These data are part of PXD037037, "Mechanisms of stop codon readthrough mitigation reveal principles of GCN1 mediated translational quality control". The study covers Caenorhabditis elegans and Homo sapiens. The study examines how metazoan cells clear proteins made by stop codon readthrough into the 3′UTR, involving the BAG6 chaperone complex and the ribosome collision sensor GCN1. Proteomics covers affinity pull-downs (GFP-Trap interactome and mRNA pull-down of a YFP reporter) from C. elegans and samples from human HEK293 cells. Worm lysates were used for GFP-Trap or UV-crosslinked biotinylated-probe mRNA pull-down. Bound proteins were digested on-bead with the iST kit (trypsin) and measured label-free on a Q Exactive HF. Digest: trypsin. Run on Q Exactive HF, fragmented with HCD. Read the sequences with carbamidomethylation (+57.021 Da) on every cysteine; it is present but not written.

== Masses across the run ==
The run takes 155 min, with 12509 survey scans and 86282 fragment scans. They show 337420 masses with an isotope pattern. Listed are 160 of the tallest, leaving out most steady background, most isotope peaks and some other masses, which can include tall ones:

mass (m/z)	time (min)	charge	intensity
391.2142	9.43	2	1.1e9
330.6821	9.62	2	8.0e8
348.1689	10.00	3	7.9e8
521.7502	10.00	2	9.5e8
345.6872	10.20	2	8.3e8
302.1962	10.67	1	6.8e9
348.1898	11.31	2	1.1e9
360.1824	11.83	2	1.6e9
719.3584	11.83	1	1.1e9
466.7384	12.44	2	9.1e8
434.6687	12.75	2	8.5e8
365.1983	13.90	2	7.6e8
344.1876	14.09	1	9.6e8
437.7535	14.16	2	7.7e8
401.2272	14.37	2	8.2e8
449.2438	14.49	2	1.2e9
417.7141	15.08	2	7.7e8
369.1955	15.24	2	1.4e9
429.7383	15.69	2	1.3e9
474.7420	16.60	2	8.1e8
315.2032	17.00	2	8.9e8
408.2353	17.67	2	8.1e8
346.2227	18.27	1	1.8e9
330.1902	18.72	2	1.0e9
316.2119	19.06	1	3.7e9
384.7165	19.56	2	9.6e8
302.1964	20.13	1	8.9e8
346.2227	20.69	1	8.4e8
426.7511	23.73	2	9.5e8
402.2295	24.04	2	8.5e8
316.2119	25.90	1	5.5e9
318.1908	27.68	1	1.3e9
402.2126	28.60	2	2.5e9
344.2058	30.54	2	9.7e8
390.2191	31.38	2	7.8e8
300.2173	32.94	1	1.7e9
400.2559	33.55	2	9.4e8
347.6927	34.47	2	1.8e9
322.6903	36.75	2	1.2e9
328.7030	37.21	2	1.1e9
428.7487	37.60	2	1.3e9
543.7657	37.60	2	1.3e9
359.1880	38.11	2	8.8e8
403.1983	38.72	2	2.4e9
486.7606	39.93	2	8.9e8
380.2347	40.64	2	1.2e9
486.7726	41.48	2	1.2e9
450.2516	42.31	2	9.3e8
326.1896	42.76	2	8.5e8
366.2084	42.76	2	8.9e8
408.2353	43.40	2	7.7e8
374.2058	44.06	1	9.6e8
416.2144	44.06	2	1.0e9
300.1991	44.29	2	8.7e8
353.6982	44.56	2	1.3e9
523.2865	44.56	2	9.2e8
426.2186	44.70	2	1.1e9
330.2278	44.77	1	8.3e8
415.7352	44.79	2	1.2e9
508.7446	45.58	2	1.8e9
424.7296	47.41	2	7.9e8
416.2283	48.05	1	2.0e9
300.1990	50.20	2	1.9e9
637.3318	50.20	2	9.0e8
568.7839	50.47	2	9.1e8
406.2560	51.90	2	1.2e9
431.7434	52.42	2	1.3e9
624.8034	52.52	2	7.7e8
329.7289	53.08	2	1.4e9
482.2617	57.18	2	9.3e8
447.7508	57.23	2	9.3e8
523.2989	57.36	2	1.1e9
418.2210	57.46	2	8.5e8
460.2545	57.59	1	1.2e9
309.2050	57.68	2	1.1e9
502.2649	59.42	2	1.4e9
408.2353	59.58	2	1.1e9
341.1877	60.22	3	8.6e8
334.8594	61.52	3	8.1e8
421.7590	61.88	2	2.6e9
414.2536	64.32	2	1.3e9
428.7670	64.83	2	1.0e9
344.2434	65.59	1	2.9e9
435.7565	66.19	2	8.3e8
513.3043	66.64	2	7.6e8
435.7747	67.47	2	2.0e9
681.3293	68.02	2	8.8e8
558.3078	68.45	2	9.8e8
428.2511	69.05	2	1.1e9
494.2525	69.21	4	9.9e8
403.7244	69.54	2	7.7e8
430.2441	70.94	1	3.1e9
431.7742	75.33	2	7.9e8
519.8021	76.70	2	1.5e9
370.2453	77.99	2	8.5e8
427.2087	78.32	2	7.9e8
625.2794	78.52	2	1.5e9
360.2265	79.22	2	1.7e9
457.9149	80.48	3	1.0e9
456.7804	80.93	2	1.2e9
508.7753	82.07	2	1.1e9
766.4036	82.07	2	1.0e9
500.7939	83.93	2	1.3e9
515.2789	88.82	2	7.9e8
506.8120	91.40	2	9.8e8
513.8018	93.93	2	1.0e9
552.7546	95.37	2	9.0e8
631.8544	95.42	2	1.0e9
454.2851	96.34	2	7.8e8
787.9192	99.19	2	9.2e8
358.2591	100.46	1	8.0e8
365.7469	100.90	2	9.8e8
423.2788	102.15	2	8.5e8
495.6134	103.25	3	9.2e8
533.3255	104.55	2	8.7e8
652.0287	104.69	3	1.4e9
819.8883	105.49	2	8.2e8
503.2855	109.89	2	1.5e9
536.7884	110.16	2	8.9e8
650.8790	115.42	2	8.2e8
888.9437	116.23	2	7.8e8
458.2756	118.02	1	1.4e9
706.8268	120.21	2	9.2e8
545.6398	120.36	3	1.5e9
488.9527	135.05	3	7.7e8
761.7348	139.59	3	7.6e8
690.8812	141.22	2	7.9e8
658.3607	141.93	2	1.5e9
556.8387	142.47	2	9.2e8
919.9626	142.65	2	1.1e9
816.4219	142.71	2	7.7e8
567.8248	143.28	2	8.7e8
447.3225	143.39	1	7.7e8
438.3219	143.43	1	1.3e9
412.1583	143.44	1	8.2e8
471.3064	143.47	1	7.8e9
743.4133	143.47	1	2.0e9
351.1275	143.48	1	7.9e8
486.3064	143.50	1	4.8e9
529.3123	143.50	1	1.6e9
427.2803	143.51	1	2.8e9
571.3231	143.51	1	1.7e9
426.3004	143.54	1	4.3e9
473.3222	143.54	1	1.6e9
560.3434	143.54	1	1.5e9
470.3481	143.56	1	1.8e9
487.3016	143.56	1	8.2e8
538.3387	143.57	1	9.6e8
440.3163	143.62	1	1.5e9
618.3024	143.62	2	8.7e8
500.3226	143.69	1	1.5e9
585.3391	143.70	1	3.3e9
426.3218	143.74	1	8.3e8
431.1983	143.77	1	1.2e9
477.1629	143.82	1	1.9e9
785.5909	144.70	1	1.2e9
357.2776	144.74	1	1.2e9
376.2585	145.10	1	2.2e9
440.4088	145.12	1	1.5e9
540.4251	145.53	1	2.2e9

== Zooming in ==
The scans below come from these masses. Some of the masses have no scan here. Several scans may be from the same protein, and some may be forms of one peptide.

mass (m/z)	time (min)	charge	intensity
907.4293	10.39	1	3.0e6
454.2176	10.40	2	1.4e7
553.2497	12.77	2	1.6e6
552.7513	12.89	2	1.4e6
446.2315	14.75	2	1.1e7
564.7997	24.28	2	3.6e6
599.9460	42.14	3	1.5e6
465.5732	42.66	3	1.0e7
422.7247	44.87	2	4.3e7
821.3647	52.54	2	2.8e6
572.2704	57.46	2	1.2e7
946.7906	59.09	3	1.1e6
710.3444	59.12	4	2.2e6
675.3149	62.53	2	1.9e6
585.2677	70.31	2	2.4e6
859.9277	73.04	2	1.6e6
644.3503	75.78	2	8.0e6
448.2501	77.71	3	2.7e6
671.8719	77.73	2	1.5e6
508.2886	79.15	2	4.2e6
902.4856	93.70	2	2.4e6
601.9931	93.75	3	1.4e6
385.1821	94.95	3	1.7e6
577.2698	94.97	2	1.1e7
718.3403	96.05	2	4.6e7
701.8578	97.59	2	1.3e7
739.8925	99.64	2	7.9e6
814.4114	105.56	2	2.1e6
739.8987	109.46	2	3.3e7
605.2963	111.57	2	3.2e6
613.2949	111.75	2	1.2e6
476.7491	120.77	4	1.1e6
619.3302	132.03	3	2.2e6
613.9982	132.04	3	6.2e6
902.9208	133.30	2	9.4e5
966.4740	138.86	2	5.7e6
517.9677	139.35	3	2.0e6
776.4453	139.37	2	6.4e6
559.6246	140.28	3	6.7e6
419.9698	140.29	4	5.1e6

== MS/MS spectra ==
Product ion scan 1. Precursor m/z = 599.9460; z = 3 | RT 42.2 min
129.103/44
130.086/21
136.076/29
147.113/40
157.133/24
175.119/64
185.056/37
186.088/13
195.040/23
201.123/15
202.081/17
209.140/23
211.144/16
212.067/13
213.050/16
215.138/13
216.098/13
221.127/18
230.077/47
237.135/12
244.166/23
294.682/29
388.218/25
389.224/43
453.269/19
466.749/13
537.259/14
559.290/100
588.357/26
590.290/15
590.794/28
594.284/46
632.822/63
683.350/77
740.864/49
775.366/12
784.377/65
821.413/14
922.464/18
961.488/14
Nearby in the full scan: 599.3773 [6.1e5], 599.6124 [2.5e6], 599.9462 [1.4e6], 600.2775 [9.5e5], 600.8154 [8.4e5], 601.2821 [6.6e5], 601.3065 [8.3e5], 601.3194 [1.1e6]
Likeliest peptide: DNSDTFGQTQDASVRR picked at isotope +1
Estimated probability: 99%
Source protein: Golgin subfamily A conserved domain-containing protein (golg-2, Q19989)
Fragment matches:
mz,ion
175.119,y1
186.088,int. GQ
202.081,a2
212.067,b2-H2O
213.050,b2-NH3
230.077,b2
294.682,y5^2
466.749,y8^2
559.290,y10^2
588.357,y5
632.822,y11^2
683.350,y12^2
740.864,y13^2
775.366,y14-H2O^2
784.377,y14^2

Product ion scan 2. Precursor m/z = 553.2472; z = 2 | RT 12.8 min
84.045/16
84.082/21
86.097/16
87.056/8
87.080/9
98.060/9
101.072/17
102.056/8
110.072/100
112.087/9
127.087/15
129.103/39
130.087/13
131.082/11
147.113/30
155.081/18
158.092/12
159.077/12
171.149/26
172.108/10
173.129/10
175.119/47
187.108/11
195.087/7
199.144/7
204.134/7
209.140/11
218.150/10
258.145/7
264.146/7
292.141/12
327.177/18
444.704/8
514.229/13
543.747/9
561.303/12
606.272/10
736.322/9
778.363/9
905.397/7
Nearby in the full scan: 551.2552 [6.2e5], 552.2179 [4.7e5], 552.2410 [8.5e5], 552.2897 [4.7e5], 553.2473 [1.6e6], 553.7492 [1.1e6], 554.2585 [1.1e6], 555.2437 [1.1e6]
Likeliest peptide: QANDDSEVAR picked at isotope +1
Estimated probability: 40%
Also possible: Q(deam)ANDDSEVAR 5%
Source protein: Junctophilin (jp, Q966S4), if the peptide is right
Fragment matches, assuming the first:
mz,ion
84.045,Imm-E-H2O
87.056,Imm-N
101.072,a1
102.056,Imm-E
112.087,Imm-R-NH3
158.092,y1-NH3
172.108,a2
175.119,y1
543.747,precursor-H2O^2
561.303,y5
905.397,y8

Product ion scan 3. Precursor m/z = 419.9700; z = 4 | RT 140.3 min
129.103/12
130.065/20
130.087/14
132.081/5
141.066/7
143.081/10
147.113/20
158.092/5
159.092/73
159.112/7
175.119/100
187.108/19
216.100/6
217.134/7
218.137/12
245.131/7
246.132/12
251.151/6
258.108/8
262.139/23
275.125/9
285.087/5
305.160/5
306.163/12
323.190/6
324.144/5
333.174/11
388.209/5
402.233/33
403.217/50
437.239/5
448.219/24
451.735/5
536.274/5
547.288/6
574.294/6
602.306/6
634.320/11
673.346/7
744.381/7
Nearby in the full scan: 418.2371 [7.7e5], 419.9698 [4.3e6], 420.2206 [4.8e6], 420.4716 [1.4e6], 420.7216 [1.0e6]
Likeliest peptide: AADVLHHWLSVWDK
Estimated probability: 99%
Source protein: Choline/carnitine acyltransferase domain-containing protein (CELE_T20B3.1, A0A486WVT5)
Fragment matches:
mz,ion
129.103,y1-H2O
130.087,y1-NH3
143.081,b2
147.113,y1
159.092,Imm-W
216.100,y3-NH3^2
258.108,b3
262.139,y2
388.209,int. LHH
448.219,y3
547.288,y4
634.320,y5
744.381,b7

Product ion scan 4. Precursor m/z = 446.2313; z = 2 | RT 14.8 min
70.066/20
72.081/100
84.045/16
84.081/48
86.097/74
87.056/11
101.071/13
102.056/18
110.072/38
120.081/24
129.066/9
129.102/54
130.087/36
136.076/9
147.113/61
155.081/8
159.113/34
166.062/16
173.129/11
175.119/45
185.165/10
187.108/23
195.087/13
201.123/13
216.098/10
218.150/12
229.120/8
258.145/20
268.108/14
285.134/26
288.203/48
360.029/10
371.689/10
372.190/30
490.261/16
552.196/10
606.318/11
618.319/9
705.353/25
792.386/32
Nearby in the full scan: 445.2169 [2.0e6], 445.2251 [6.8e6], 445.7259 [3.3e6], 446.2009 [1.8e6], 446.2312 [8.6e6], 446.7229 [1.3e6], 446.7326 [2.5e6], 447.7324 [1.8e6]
Likeliest peptide: VSSQSDLR
Estimated probability: 99%
Source protein: Golgin subfamily A conserved domain-containing protein (golg-2, Q19989)
Fragment matches:
mz,ion
72.081,Imm-V
84.045,Imm-Q-NH3
86.097,Imm-L/I
101.071,Imm-Q
159.113,a2
175.119,y1
187.108,b2
201.123,int. DL-CO
216.098,int. SQ
229.120,int. DL
288.203,y2
490.261,y4
618.319,y5
705.353,y6
792.386,y7

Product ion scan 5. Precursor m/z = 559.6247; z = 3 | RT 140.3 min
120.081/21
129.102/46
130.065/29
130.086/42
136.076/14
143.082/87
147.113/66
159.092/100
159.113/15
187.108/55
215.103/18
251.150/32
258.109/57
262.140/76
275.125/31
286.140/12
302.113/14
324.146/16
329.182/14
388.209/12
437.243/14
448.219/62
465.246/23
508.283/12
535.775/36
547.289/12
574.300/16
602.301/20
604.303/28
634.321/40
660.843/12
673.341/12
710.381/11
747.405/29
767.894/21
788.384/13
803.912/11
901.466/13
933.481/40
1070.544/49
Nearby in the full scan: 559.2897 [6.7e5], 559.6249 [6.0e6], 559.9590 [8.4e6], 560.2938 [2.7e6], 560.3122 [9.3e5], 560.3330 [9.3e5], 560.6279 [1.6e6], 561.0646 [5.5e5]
Same neutral mass as scan 3, in a different charge state and at about the same time. Shared peaks include scan 3's b2, b3, y1, y2, y3, y4 and y5.
Likeliest peptide: AADVLHHWLSVWDK
Estimated probability: 99%
Source protein: Choline/carnitine acyltransferase domain-containing protein (CELE_T20B3.1, A0A486WVT5)
Fragment matches:
mz,ion
129.102,y1-H2O
130.086,y1-NH3
143.082,b2
147.113,y1
159.092,Imm-W
159.113,int. SV-CO
187.108,int. SV
215.103,int. DV
251.150,int. LH
258.109,b3
262.140,y2
275.125,int. HH
286.140,int. ADV
302.113,int. WD
324.146,int. HW
388.209,int. LHH
448.219,y3
465.246,int. DVLH
535.775,y8^2
547.289,y4
604.303,y9^2
634.321,y5
660.843,y10^2
710.381,y11^2
747.405,y6
767.894,y12^2
933.481,y7
1070.544,y8

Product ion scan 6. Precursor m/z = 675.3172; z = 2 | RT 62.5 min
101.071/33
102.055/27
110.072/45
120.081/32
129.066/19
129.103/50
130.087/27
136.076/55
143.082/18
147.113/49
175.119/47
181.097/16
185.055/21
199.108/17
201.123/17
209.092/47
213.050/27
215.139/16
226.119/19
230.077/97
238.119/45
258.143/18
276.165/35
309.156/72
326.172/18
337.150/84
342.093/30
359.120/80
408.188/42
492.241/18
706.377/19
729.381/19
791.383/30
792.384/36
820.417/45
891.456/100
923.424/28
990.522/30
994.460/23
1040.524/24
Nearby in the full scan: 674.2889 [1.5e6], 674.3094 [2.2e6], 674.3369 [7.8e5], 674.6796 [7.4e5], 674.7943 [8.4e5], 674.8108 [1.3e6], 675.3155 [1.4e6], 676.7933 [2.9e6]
Likeliest peptide: DNEVANTLSETR picked at isotope +1
Estimated probability: 90%
Source protein: Chondroitin sulfate proteoglycan 4 (cpg-24, Q8WSN8)
Fragment matches:
mz,ion
102.055,Imm-E
175.119,y1
213.050,b2-NH3
230.077,b2
276.165,y2
342.093,b3-NH3
359.120,b3
492.241,y4
706.377,y6
820.417,y7
891.456,y8
990.522,y9

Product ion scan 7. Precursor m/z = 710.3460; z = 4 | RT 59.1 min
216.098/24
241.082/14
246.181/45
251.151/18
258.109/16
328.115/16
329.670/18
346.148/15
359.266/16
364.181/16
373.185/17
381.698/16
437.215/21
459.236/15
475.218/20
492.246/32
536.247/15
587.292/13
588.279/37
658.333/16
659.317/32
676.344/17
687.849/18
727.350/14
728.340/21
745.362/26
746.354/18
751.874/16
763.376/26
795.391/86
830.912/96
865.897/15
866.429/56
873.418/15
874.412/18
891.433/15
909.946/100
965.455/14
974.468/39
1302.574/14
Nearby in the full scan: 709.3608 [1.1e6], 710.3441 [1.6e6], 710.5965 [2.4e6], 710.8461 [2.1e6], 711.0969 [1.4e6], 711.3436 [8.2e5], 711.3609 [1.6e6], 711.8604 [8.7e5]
Likeliest peptide: QPHLEASQESAASQEQREESQEIVK
Estimated probability: 99%
Source protein: Golgin subfamily A conserved domain-containing protein (golg-2, Q19989)
Fragment matches:
mz,ion
216.098,int. SQ
246.181,y2
251.151,int. HL
258.109,int. QE
329.670,b6-H2O^2
346.148,b3-NH3
359.266,y3
373.185,b7-H2O^2
437.215,b8-H2O^2
459.236,b4-NH3
587.292,b5-H2O
588.279,b5-NH3
658.333,b6-H2O
659.317,b6-NH3
676.344,b6
687.849,y11^2
745.362,y20^3
746.354,b7-NH3
751.874,y12^2
763.376,b7
795.391,y13^2
830.912,y14^2
866.429,y15^2
873.418,b8-H2O
874.412,b8-NH3
891.433,b8
909.946,y16^2
965.455,y17-H2O^2
974.468,y17^2

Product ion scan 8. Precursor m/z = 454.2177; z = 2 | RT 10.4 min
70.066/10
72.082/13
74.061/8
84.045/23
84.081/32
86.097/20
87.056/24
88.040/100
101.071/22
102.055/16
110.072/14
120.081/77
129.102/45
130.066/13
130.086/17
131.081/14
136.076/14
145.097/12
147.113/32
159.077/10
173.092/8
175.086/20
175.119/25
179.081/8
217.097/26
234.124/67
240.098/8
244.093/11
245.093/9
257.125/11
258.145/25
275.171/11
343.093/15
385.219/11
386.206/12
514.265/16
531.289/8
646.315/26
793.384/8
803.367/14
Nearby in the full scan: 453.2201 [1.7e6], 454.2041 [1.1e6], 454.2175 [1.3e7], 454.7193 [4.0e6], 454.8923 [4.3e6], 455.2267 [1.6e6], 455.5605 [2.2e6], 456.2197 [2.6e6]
Likeliest peptide: NFDQQQK
Estimated probability: 99%
Source protein: ABC transporter domain-containing protein (abcf-1, Q19554)
Fragment matches:
mz,ion
84.045,Imm-Q-NH3
84.081,Imm-K-NH3
87.056,a1
88.040,Imm-D
101.071,Imm-Q
120.081,Imm-F
129.102,y1-H2O
130.086,y1-NH3
147.113,y1
234.124,a2
245.093,b2-NH3
258.145,y2-NH3
275.171,y2
385.219,y3-H2O
386.206,y3-NH3
514.265,y4-NH3
531.289,y4
646.315,y5
793.384,y6

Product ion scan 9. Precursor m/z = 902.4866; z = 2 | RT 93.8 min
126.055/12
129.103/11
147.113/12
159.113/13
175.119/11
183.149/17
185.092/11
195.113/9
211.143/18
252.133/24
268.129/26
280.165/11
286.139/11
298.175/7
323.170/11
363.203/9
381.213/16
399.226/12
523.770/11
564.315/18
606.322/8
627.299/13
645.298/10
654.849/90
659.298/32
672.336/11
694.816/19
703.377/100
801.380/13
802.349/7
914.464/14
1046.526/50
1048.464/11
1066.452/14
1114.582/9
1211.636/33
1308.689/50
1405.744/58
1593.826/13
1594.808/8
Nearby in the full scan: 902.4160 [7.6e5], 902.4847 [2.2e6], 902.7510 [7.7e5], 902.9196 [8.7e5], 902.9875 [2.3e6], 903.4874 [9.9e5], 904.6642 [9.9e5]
Likeliest peptide: IPSTPPPTVLEAQNSPR
Estimated probability: 99%
Source protein: Golgin subfamily A conserved domain-containing protein (golg-2, Q19989)
Fragment matches:
mz,ion
175.119,y1
183.149,a2
185.092,int. PS
195.113,int. PP
211.143,b2
268.129,int. PST-H2O
280.165,b3-H2O
286.139,int. PST
298.175,b3
381.213,b4-H2O
399.226,b4
606.322,y11^2
654.849,y12^2
672.336,y6
703.377,y13^2
801.380,y7
914.464,y8
1114.582,y10
1211.636,y11
1308.689,y12
1405.744,y13
1593.826,y15

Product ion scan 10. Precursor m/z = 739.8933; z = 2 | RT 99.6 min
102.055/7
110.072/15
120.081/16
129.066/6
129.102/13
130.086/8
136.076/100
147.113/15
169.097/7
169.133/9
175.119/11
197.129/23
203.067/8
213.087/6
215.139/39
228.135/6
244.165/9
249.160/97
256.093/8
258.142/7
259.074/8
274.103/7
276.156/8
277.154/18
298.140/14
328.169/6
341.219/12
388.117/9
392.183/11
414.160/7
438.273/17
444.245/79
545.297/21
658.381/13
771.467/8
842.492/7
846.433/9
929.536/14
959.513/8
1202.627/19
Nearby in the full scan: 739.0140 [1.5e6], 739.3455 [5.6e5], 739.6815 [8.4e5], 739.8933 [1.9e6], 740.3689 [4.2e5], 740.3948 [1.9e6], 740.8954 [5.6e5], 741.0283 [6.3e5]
Likeliest peptide: YIDSASAILTPAEK
Estimated probability: 99%
Source protein: Choline/carnitine acyltransferase domain-containing protein (CELE_T20B3.1, A0A486WVT5)
Fragment matches:
mz,ion
102.055,Imm-E
129.102,y1-H2O
130.086,y1-NH3
136.076,Imm-Y
147.113,y1
169.097,int. PA
197.129,int. LT-H2O
203.067,int. DS
215.139,int. LT
249.160,a2
256.093,int. DSA-H2O
258.142,y2-H2O
274.103,int. DSA
276.156,y2
277.154,b2
298.140,int. PAE
392.183,b3
444.245,y4
545.297,y5
658.381,y6
771.467,y7
842.492,y8
929.536,y9
1202.627,y12

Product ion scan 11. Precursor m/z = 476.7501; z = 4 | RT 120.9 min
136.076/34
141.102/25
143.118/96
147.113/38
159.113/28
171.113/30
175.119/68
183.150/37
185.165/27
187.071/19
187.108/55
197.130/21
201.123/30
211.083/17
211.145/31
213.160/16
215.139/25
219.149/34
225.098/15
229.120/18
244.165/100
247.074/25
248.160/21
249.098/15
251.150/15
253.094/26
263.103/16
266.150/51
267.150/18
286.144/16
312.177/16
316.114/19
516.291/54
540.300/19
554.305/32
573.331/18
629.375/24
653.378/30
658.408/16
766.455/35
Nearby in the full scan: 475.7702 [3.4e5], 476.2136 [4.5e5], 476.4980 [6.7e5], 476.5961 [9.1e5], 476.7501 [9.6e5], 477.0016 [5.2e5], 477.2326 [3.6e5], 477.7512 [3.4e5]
Likeliest peptide: not identified

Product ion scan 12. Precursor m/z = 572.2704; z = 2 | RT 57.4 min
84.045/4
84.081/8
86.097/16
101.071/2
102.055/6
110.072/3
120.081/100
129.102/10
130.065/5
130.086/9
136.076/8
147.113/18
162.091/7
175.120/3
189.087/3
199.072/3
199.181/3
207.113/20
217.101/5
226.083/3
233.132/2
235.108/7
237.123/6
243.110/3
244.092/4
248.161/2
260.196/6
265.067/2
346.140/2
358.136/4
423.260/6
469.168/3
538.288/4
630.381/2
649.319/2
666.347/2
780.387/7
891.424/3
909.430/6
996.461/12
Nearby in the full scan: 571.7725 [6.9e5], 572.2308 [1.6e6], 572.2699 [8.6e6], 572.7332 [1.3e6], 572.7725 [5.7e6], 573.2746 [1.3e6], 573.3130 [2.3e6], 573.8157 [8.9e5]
Likeliest peptide: FSENQDYLK
Estimated probability: 99%
Source protein: AMPK1_CBM domain-containing protein (CELE_F46H5.7, H2L049)
Fragment matches:
mz,ion
84.045,Imm-E-H2O
84.081,Imm-K-NH3
86.097,Imm-L/I
101.071,Imm-Q
102.055,Imm-E
120.081,Imm-F
129.102,y1-H2O
130.086,y1-NH3
136.076,Imm-Y
147.113,y1
207.113,a2
217.101,b2-H2O
226.083,int. EN-H2O
235.108,b2
243.110,int. NQ
244.092,int. EN
260.196,y2
346.140,b3-H2O
358.136,int. NQD
423.260,y3
538.288,y4
649.319,y5-NH3
666.347,y5
780.387,y6
891.424,y7-H2O
909.430,y7
996.461,y8

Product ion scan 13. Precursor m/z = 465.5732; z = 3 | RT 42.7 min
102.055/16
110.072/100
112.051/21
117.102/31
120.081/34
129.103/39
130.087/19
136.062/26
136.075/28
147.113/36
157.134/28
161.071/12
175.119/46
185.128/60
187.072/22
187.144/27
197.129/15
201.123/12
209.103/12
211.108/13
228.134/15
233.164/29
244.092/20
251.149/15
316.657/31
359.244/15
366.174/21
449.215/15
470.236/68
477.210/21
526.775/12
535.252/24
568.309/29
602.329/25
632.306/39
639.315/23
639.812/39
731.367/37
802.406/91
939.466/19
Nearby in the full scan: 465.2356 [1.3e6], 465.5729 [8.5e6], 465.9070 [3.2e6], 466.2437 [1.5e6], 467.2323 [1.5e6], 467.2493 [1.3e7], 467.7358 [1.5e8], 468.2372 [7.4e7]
Likeliest peptide: VQDLHAENEALR
Estimated probability: 99%
Source protein: Golgin subfamily A conserved domain-containing protein (golg-2, Q19989)
Fragment matches:
mz,ion
102.055,Imm-E
110.072,Imm-H
157.134,int. AL-CO
175.119,y1
185.128,int. AL
209.103,int. HA
211.108,b2-NH3
228.134,b2
244.092,int. QD
251.149,int. LH
359.244,y3
470.236,y8^2
526.775,y9^2
602.329,y5
639.315,y11-H2O^2
639.812,y11-NH3^2
731.367,y6
802.406,y7
939.466,y8

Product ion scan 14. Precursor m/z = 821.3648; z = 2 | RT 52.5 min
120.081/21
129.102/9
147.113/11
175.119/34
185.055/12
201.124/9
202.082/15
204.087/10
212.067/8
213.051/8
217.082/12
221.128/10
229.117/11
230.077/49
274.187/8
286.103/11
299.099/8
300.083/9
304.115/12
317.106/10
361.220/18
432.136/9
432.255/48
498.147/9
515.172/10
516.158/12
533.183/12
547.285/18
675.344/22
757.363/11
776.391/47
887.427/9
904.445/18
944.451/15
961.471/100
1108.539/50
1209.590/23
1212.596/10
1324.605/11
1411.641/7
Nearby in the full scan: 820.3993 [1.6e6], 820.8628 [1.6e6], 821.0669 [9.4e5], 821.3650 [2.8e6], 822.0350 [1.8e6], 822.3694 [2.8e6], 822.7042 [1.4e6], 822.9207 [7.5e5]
Likeliest peptide: DNSDTFGQTQDASVR picked at isotope +1
Estimated probability: 99%
Source protein: Golgin subfamily A conserved domain-containing protein (golg-2, Q19989)
Fragment matches:
mz,ion
120.081,Imm-F
175.119,y1
202.082,a2
212.067,b2-H2O
213.051,b2-NH3
217.082,int. DT
230.077,b2
274.187,y2
286.103,int. SDT-H2O
299.099,b3-H2O
300.083,b3-NH3
304.115,int. SDT
317.106,b3
361.220,y3
432.136,b4
432.255,y4
515.172,b5-H2O
516.158,b5-NH3
533.183,b5
547.285,y5
675.344,y6
776.391,y7
887.427,y8-NH3
904.445,y8
944.451,y9-NH3
961.471,y9
1108.539,y10
1209.590,y11
1324.605,y12
1411.641,y13

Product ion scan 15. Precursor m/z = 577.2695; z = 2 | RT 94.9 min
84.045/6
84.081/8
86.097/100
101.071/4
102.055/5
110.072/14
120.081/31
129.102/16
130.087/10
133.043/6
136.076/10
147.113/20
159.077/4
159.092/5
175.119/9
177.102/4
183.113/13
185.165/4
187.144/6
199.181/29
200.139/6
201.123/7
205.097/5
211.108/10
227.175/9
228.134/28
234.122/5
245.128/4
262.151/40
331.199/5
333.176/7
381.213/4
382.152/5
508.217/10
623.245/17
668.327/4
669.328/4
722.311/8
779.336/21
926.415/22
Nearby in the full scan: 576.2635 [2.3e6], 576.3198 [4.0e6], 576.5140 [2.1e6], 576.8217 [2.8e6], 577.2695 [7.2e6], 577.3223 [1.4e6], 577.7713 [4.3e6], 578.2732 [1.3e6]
Likeliest peptide: LNFGVDMDSR
Estimated probability: 99%
Source protein: ABC transporter domain-containing protein (abcf-1, Q19554)
Fragment matches:
mz,ion
86.097,Imm-L/I
120.081,Imm-F
175.119,y1
177.102,int. FG-CO
200.139,a2
205.097,int. FG
211.108,b2-NH3
228.134,b2
245.128,y2-NH3
262.151,y2
508.217,y4
623.245,y5
722.311,y6
779.336,y7

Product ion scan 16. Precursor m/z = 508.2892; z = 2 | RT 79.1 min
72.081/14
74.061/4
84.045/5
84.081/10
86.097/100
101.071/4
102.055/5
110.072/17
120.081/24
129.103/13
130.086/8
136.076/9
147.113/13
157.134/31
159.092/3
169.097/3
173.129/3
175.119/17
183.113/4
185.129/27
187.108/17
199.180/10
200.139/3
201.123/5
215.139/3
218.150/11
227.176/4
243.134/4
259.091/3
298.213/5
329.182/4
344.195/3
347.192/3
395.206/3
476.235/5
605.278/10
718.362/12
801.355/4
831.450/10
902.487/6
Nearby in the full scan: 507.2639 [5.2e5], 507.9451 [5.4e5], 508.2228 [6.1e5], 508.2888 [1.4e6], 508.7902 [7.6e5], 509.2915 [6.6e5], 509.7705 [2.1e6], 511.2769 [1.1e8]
Likeliest peptide: LALLEEEAK
Estimated probability: 99%
Source protein: ABC transporter domain-containing protein (abcf-1, Q19554)
Fragment matches:
mz,ion
84.045,Imm-E-H2O
84.081,Imm-K-NH3
86.097,Imm-L/I
102.055,Imm-E
129.103,y1-H2O
130.086,y1-NH3
147.113,y1
157.134,a2
185.129,b2
199.180,int. LL-CO
200.139,y2-H2O
201.123,y2-NH3
215.139,int. LE-CO
218.150,y2
227.176,int. LL
243.134,int. LE
259.091,int. EE
298.213,b3
329.182,y3-H2O
347.192,y3
476.235,y4
605.278,y5
718.362,y6
831.450,y7
902.487,y8

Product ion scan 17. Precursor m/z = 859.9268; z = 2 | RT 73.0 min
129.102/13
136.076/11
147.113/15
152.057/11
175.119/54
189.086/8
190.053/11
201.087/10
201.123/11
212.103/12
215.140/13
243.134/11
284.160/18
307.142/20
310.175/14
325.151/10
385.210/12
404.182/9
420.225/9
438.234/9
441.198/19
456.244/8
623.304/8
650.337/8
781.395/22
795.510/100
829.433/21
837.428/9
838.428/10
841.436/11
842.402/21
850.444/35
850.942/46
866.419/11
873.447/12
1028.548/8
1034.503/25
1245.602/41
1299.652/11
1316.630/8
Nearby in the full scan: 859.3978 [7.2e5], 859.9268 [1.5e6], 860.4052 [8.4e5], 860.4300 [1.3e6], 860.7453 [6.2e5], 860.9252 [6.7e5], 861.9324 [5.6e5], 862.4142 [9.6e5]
Likeliest peptide: TSLTAPNPADTSDVTTK
Estimated probability: 90%
Source protein: Ankyrin repeat and KH domain-containing protein mask-1 (mask-1, Q21920)
Fragment matches:
mz,ion
129.102,y1-H2O
147.113,y1
189.086,b2
284.160,b3-H2O
385.210,b4-H2O
456.244,b5-H2O
623.304,y12^2
650.337,y6
866.419,y8
1034.503,y10
1245.602,y12
1316.630,y13

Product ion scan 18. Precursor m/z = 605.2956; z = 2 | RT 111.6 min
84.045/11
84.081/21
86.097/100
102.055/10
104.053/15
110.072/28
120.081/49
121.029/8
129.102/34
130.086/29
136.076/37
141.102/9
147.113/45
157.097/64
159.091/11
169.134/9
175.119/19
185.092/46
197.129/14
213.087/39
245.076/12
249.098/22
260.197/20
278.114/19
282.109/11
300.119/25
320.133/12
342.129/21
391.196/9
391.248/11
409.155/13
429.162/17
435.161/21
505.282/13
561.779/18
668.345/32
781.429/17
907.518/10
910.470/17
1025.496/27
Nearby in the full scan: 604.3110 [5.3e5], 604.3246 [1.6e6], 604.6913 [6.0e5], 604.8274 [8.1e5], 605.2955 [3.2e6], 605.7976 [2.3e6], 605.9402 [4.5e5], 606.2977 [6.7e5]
Likeliest peptide: SPDEIYNMLK
Estimated probability: 99%
Source protein: Choline/carnitine acyltransferase domain-containing protein (CELE_T20B3.1, A0A486WVT5)
Fragment matches:
mz,ion
84.045,Imm-E-H2O
84.081,Imm-K-NH3
86.097,Imm-L/I
102.055,Imm-E
104.053,Imm-M
129.102,y1-H2O
130.086,y1-NH3
136.076,Imm-Y
147.113,y1
157.097,a2
185.092,b2
213.087,int. PD
245.076,int. DE
260.197,y2
278.114,int. YN
282.109,b3-H2O
300.119,b3
342.129,int. PDE
391.196,int. IYN
409.155,int. YNM
429.162,b4
505.282,y4
561.779,y9^2
668.345,y5
781.429,y6
910.470,y7
1025.496,y8

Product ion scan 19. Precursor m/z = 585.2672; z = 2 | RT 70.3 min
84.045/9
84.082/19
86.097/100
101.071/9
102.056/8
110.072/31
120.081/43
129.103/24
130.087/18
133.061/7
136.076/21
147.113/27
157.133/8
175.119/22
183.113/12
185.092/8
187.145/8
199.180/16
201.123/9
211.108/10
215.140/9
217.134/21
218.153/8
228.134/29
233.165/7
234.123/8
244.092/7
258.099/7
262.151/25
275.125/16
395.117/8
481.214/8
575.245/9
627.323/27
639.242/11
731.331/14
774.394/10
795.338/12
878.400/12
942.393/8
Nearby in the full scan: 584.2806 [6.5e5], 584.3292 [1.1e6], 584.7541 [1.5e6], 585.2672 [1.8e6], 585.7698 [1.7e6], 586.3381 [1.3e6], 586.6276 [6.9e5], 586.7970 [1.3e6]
Compared with scan 15, the neutral mass is about 16.00 Da heavier. Shared peaks include scan 15's b2, y1 and y2. Shifted by that mass: scan 15's y5 to 639.242, y7 to 795.338.
Likeliest peptide: LNFGVDM(ox)DSR
Estimated probability: 99%
Source protein: ABC transporter domain-containing protein (abcf-1, Q19554)
Fragment matches:
mz,ion
86.097,Imm-L/I
120.081,Imm-F
175.119,y1
211.108,b2-NH3
228.134,b2
262.151,y2
575.245,y5-CH4SO
639.242,y5
731.331,y7-CH4SO
795.338,y7
878.400,y8-CH4SO
942.393,y8

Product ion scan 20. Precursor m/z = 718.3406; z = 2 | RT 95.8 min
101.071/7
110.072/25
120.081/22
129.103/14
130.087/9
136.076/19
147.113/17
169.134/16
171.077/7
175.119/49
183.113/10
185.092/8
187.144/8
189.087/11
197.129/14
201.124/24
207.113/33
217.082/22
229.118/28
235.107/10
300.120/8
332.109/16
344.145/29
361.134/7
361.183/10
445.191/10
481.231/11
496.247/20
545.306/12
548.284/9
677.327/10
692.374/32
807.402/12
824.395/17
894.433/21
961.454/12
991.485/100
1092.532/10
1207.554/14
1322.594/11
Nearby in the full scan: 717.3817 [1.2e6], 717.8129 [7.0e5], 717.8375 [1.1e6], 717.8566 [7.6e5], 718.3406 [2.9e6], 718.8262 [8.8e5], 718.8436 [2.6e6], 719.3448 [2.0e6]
Likeliest peptide: TGSDLHFEFPER picked at isotope +1
Estimated probability: 98%
Source protein: Choline/carnitine acyltransferase domain-containing protein (CELE_T20B3.1, A0A486WVT5)
Fragment matches:
mz,ion
110.072,Imm-H
120.081,Imm-F
175.119,y1
361.134,b4
481.231,y7^2
548.284,y4
677.327,y5
824.395,y6
961.454,y7

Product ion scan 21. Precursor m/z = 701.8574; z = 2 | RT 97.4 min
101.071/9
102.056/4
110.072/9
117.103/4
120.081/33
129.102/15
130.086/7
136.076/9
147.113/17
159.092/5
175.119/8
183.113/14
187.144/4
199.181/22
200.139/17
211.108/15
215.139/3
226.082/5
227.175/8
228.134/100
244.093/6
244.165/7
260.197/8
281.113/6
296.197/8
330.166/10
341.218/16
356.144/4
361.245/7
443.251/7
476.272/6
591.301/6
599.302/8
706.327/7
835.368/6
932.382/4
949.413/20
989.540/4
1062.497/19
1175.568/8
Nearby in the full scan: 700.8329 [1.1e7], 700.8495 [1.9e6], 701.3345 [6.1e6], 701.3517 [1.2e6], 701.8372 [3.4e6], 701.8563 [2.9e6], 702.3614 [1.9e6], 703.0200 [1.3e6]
Likeliest peptide: LNILNEDDDTIK
Estimated probability: 99%
Source protein: Choline/carnitine acyltransferase domain-containing protein (CELE_T20B3.1, A0A486WVT5)
Fragment matches:
mz,ion
102.056,Imm-E
129.102,y1-H2O
130.086,y1-NH3
147.113,y1
187.144,int. TI-CO
199.181,int. IL-CO
200.139,a2
211.108,b2-NH3
215.139,int. TI
226.082,int. NE-H2O
227.175,int. IL
228.134,b2
244.093,int. NE
260.197,y2
330.166,int. DTI
341.218,b3
361.245,y3
476.272,y4
591.301,y5
706.327,y6
835.368,y7
932.382,y8-NH3
949.413,y8
1062.497,y9

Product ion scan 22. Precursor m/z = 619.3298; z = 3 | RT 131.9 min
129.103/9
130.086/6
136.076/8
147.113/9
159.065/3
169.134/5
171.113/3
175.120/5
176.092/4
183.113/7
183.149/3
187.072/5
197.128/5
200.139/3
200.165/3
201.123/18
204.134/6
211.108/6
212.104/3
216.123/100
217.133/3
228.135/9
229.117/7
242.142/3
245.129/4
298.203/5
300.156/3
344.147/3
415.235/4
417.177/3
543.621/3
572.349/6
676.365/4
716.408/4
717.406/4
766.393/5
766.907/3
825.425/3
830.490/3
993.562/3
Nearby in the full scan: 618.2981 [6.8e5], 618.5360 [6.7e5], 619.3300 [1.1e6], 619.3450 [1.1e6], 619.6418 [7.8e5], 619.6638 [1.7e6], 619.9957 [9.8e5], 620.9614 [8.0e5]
Likeliest peptide: LNPP(ox)VLGLHDVNFGYGK
Estimated probability: 20%
Also possible: LNPPVLGLH(ox)DVNFGYGK 15%
Source protein: ABC transporter domain-containing protein (abcf-1, Q19554), if the peptide is right
Fragment matches, assuming the first:
mz,ion
129.103,y1-H2O
130.086,y1-NH3
136.076,Imm-Y
147.113,y1
200.139,a2
204.134,y2
211.108,b2-NH3
228.135,b2
543.621,y15^3
766.393,y14^2

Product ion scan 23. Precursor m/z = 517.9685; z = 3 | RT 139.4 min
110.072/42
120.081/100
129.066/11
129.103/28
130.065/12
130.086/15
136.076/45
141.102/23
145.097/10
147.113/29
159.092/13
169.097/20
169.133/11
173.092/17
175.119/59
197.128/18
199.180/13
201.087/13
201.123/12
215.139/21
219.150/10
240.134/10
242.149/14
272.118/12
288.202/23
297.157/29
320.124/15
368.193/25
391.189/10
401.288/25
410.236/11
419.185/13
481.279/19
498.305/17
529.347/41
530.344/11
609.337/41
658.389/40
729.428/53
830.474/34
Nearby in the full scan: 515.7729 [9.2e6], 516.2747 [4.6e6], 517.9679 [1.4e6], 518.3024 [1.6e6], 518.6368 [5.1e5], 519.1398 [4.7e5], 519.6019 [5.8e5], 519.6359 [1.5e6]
Likeliest peptide: APAQLQITAEQLLR
Estimated probability: 99%
Source protein: Pre-mRNA-splicing factor Syf1/CRNKL1-like C-terminal HAT-repeats domain-containing protein (syf-3, A9D4S6)
Fragment matches:
mz,ion
141.102,a2
145.097,int. TA-CO
169.097,b2
173.092,int. TA
175.119,y1
197.128,int. IT-H2O
201.087,int. AE
215.139,int. IT
240.134,b3
242.149,int. QL
288.202,y2
297.157,int. PAQ
368.193,b4
401.288,y3
481.279,b5
529.347,y4
609.337,b6
658.389,y5
729.428,y6
830.474,y7

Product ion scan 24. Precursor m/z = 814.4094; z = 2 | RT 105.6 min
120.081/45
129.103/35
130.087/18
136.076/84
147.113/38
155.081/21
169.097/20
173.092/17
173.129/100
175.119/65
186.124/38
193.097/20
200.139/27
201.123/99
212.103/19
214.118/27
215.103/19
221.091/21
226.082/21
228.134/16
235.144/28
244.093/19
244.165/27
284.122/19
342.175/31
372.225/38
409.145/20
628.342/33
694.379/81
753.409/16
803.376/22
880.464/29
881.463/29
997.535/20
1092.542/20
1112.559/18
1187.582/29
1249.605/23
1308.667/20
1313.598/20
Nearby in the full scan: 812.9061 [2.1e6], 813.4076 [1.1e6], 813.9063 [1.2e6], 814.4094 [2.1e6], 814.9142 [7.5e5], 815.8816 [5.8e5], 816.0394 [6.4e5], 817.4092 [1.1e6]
Likeliest peptide: GYVGQELQHVLNDR
Estimated probability: 75%
Also possible: HFRPELEERMQR 10%
Source protein: dTDP-D-glucose 4,6-dehydratase (rml-4, Q17556), if the peptide is right
Fragment matches, assuming the first:
mz,ion
136.076,Imm-Y
175.119,y1
193.097,a2
221.091,b2
753.409,y6
881.463,y7
1308.667,y11

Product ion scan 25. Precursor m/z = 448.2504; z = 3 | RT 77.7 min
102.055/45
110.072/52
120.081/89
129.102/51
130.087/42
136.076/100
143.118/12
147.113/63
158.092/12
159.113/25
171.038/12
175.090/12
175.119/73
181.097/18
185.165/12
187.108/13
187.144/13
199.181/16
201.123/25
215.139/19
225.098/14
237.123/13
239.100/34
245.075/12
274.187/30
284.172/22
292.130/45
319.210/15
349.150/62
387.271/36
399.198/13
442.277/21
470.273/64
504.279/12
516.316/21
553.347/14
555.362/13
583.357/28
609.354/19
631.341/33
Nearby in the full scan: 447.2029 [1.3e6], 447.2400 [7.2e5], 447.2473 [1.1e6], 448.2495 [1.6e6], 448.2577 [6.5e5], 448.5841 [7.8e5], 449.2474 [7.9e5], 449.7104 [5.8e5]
Likeliest peptide: LRAELEDEIVR
Estimated probability: 99%
Source protein: Serine/threonine-protein kinase SULU (kin-18, P46549)
Fragment matches:
mz,ion
102.055,Imm-E
158.092,y1-NH3
175.119,y1
274.187,y2
387.271,y3
442.277,a4
470.273,b4
516.316,y4
555.362,a5
583.357,b5
631.341,y5

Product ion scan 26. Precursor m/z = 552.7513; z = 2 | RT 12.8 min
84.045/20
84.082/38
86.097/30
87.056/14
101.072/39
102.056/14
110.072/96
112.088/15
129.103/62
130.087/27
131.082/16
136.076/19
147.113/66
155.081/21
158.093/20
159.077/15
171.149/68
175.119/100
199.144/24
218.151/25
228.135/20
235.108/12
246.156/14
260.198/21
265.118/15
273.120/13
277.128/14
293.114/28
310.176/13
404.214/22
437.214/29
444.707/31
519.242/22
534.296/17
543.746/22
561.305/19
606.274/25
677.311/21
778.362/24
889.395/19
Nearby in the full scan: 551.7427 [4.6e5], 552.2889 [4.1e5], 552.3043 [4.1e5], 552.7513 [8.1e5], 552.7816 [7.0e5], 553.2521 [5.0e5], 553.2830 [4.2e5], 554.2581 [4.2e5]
Likeliest peptide: QANDDSEVAR
Estimated probability: 90%
Source protein: Junctophilin (jp, Q966S4)
Fragment matches:
mz,ion
84.045,Imm-E-H2O
87.056,Imm-N
101.072,a1
102.056,Imm-E
112.088,Imm-R-NH3
158.093,y1-NH3
175.119,y1
246.156,y2
543.746,precursor-H2O^2
561.305,y5

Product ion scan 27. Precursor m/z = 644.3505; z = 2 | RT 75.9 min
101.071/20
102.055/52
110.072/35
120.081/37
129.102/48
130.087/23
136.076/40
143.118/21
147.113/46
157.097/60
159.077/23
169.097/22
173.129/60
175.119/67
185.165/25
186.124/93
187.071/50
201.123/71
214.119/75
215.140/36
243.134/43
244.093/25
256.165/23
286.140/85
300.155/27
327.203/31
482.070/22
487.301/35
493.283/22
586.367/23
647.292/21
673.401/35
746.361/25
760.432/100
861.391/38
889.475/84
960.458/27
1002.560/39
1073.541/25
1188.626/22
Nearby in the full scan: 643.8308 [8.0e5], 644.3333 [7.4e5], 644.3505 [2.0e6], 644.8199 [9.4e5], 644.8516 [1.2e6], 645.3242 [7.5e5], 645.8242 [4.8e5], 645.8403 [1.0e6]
Likeliest peptide: VGELESSVALQR
Estimated probability: 99%
Source protein: AMPK1_CBM domain-containing protein (CELE_F46H5.7, H2L049)
Fragment matches:
mz,ion
101.071,Imm-Q
102.055,Imm-E
129.102,a2
157.097,b2
175.119,y1
286.140,b3
300.155,int. GEL
487.301,y4
586.367,y5
673.401,y6
760.432,y7
889.475,y8
1002.560,y9
1188.626,y11

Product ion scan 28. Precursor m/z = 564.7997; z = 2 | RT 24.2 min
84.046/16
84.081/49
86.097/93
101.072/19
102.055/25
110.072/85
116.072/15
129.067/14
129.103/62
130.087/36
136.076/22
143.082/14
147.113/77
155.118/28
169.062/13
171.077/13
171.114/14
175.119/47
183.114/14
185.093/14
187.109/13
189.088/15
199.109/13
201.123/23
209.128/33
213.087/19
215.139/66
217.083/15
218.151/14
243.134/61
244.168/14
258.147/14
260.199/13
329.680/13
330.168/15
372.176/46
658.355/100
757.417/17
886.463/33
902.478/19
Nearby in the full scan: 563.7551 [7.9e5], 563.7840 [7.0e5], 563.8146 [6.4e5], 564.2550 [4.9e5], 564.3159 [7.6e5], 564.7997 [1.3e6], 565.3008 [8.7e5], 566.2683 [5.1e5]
Likeliest peptide: LEEVPEREK
Estimated probability: 99%
Source protein: Golgin subfamily A conserved domain-containing protein (golg-2, Q19989)
Fragment matches:
mz,ion
84.046,Imm-E-H2O
84.081,Imm-K-NH3
86.097,Imm-L/I
102.055,Imm-E
129.103,y1-H2O
130.087,y1-NH3
147.113,y1
215.139,a2
243.134,b2
258.147,y2-H2O
329.680,y5^2
372.176,b3
658.355,y5
757.417,y6
886.463,y7

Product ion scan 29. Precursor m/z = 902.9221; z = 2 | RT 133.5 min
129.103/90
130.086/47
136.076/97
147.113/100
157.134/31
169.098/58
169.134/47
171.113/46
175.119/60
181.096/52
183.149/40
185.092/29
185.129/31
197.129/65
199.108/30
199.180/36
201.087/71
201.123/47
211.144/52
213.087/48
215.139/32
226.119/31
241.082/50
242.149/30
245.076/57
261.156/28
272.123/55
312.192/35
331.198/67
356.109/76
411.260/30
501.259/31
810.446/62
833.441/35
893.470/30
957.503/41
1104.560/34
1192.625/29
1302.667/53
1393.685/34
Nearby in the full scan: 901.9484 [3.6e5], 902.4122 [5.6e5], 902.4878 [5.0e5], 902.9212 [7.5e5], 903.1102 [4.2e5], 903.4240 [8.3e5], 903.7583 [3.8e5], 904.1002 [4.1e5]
Likeliest peptide: EEDEPTFFGSAYSVVK
Estimated probability: 90%
Source protein: dTDP-D-glucose 4,6-dehydratase (rml-4, Q17556)
Fragment matches:
mz,ion
129.103,y1-H2O
130.086,y1-NH3
136.076,Imm-Y
147.113,y1
241.082,b2-H2O
356.109,b3-H2O
810.446,y8
957.503,y9
1104.560,y10
1302.667,y12

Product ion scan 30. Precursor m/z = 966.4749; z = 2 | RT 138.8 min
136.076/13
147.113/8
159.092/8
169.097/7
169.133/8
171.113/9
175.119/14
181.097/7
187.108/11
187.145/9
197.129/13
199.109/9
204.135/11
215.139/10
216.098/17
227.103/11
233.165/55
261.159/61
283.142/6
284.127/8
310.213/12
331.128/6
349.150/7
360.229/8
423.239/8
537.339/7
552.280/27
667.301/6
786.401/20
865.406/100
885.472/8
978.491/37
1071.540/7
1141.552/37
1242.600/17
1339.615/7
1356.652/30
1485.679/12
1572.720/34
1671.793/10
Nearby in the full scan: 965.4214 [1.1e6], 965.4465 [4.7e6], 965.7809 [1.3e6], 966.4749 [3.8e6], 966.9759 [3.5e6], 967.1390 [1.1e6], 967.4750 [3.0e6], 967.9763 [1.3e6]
Likeliest peptide: FLVSENTYLPTDETFR
Estimated probability: 99%
Source protein: Sodium/hydrogen exchanger (nhx-4, G5EDU2)
Fragment matches:
mz,ion
136.076,Imm-Y
169.097,int. VS-H2O
171.113,int. PT-CO
175.119,y1
181.097,int. PT-H2O
187.108,int. VS
199.109,int. PT
216.098,int. NT
233.165,a2
261.159,b2
360.229,b3
423.239,y3
552.280,y4
667.301,y5
865.406,y7
978.491,y8
1141.552,y9
1242.600,y10
1339.615,y11-NH3
1356.652,y11
1485.679,y12
1572.720,y13
1671.793,y14

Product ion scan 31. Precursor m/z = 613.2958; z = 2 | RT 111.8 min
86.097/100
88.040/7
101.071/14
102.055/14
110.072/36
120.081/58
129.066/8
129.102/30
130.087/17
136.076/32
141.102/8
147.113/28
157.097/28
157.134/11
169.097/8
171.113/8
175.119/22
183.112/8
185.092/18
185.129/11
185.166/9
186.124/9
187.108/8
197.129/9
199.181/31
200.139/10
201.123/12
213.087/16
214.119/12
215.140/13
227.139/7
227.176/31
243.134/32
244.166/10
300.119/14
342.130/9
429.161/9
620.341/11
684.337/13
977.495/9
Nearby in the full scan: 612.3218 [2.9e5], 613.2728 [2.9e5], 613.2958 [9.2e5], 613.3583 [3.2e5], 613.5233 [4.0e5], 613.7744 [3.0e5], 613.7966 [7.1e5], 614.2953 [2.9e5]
Relative to scan 18, this peptide measures about 16.00 Da heavier. The peaks in common include scan 18's b2, b3, b4 and y1. Moved by the same mass: that scan's y5 to 684.337.
Likeliest peptide: SPDEIYNM(ox)LK
Estimated probability: 99%
Source protein: Choline/carnitine acyltransferase domain-containing protein (CELE_T20B3.1, A0A486WVT5)
Fragment matches:
mz,ion
86.097,Imm-L/I
88.040,Imm-D
102.055,Imm-E
129.102,y1-H2O
130.087,y1-NH3
136.076,Imm-Y
147.113,y1
157.097,a2
185.092,b2
300.119,b3
342.130,int. PDE
429.161,b4
620.341,y5-CH4SO
684.337,y5
977.495,y8-CH4SO

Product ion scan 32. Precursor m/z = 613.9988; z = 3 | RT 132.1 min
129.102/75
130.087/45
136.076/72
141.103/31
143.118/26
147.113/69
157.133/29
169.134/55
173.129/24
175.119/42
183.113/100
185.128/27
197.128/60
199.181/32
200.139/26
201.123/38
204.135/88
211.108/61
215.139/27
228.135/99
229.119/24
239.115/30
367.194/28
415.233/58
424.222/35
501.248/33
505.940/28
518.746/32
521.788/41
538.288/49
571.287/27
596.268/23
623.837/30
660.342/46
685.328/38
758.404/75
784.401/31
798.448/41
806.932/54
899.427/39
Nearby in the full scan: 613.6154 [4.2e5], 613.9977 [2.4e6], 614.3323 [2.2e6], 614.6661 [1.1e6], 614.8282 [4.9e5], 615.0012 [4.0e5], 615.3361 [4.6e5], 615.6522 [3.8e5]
Likeliest peptide: LNPPVLGLHDVNFGYGK
Estimated probability: 99%
Source protein: ABC transporter domain-containing protein (abcf-1, Q19554)
Fragment matches:
mz,ion
129.102,y1-H2O
130.087,y1-NH3
136.076,Imm-Y
147.113,y1
169.134,int. PV-CO
197.128,int. PV
200.139,a2
204.135,y2
211.108,b2-NH3
228.135,b2
367.194,y3
424.222,y4
505.940,y14^3
518.746,y9^2
538.288,y15^3
571.287,y5
660.342,y12^2
685.328,y6
758.404,y14^2
784.401,y7
806.932,y15^2
899.427,y8

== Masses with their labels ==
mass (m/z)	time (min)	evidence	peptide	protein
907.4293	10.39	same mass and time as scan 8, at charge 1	NFDQQQK	abcf-1
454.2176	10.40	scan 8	NFDQQQK	abcf-1
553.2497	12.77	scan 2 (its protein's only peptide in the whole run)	QANDDSEVAR picked at isotope +1 (only a guess)	Junctophilin (Q966S4), if the peptide is right (rests on one peptide)
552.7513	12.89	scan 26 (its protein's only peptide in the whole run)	QANDDSEVAR	Junctophilin (Q966S4) (rests on one peptide)
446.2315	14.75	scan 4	VSSQSDLR	golg-2
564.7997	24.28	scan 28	LEEVPEREK	golg-2
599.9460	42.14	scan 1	DNSDTFGQTQDASVRR picked at isotope +1	golg-2
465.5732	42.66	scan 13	VQDLHAENEALR	golg-2
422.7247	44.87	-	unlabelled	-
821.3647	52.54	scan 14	DNSDTFGQTQDASVR picked at isotope +1	golg-2
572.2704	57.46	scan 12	FSENQDYLK	AMPK1_CBM domain-containing protein (H2L049)
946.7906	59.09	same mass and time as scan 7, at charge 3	QPHLEASQESAASQEQREESQEIVK	golg-2
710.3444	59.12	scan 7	QPHLEASQESAASQEQREESQEIVK	golg-2
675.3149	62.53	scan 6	DNEVANTLSETR picked at isotope +1	cpg-24
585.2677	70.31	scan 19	LNFGVDM(ox)DSR	abcf-1
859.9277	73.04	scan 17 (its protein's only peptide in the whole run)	TSLTAPNPADTSDVTTK	mask-1 (rests on one peptide)
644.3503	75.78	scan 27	VGELESSVALQR	AMPK1_CBM domain-containing protein (H2L049)
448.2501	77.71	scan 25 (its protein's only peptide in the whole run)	LRAELEDEIVR	kin-18 (rests on one peptide)
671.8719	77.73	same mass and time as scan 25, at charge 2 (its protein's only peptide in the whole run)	LRAELEDEIVR	kin-18 (rests on one peptide)
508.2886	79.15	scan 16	LALLEEEAK	abcf-1
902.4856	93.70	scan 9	IPSTPPPTVLEAQNSPR	golg-2
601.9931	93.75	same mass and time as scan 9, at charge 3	IPSTPPPTVLEAQNSPR	golg-2
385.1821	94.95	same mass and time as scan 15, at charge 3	LNFGVDMDSR	abcf-1
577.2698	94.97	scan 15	LNFGVDMDSR	abcf-1
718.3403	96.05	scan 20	TGSDLHFEFPER picked at isotope +1	Choline/carnitine acyltransferase domain-containing protein (A0A486WVT5)
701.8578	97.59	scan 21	LNILNEDDDTIK	Choline/carnitine acyltransferase domain-containing protein (A0A486WVT5)
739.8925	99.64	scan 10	YIDSASAILTPAEK	Choline/carnitine acyltransferase domain-containing protein (A0A486WVT5)
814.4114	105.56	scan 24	GYVGQELQHVLNDR (uncertain)	rml-4, if the peptide is right
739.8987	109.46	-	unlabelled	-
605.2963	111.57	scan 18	SPDEIYNMLK	Choline/carnitine acyltransferase domain-containing protein (A0A486WVT5)
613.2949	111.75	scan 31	SPDEIYNM(ox)LK	Choline/carnitine acyltransferase domain-containing protein (A0A486WVT5)
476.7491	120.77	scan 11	unlabelled	-
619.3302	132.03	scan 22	LNPP(ox)VLGLHDVNFGYGK (only a guess)	abcf-1, if the peptide is right
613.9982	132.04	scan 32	LNPPVLGLHDVNFGYGK	abcf-1
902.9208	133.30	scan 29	EEDEPTFFGSAYSVVK	rml-4
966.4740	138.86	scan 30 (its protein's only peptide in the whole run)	FLVSENTYLPTDETFR	nhx-4 (rests on one peptide)
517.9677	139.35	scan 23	APAQLQITAEQLLR	syf-3
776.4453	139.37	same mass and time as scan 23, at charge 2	APAQLQITAEQLLR	syf-3
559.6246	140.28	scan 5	AADVLHHWLSVWDK	Choline/carnitine acyltransferase domain-containing protein (A0A486WVT5)
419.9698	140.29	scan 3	AADVLHHWLSVWDK	Choline/carnitine acyltransferase domain-containing protein (A0A486WVT5)

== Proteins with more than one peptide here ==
- Scans 1, 4, 7, 9, 13, 14 and 28: 7 peptides of Golgin subfamily A conserved domain-containing protein (golg-2, Q19989). These scans cover residues 150-157, 536-560, 634-645, 839-847, 857-873 and 882-897 of its 928 residues.
- Scans 3, 5, 10, 18, 20, 21 and 31: 5 peptides of Choline/carnitine acyltransferase domain-containing protein (CELE_T20B3.1, A0A486WVT5). These scans cover residues 25-38, 111-124, 189-210 and 340-351 of its 610 residues.
- Scans 8, 15, 16, 19 and 32: 4 peptides of ABC transporter domain-containing protein (abcf-1, Q19554). These scans cover residues 164-172, 326-332, 400-416 and 423-432 of its 622 residues. Scan 22 may belong here too.
- Scans 12 and 27: 2 peptides of AMPK1_CBM domain-containing protein (CELE_F46H5.7, H2L049). These scans cover residues 267-275 and 401-412 of its 578 residues.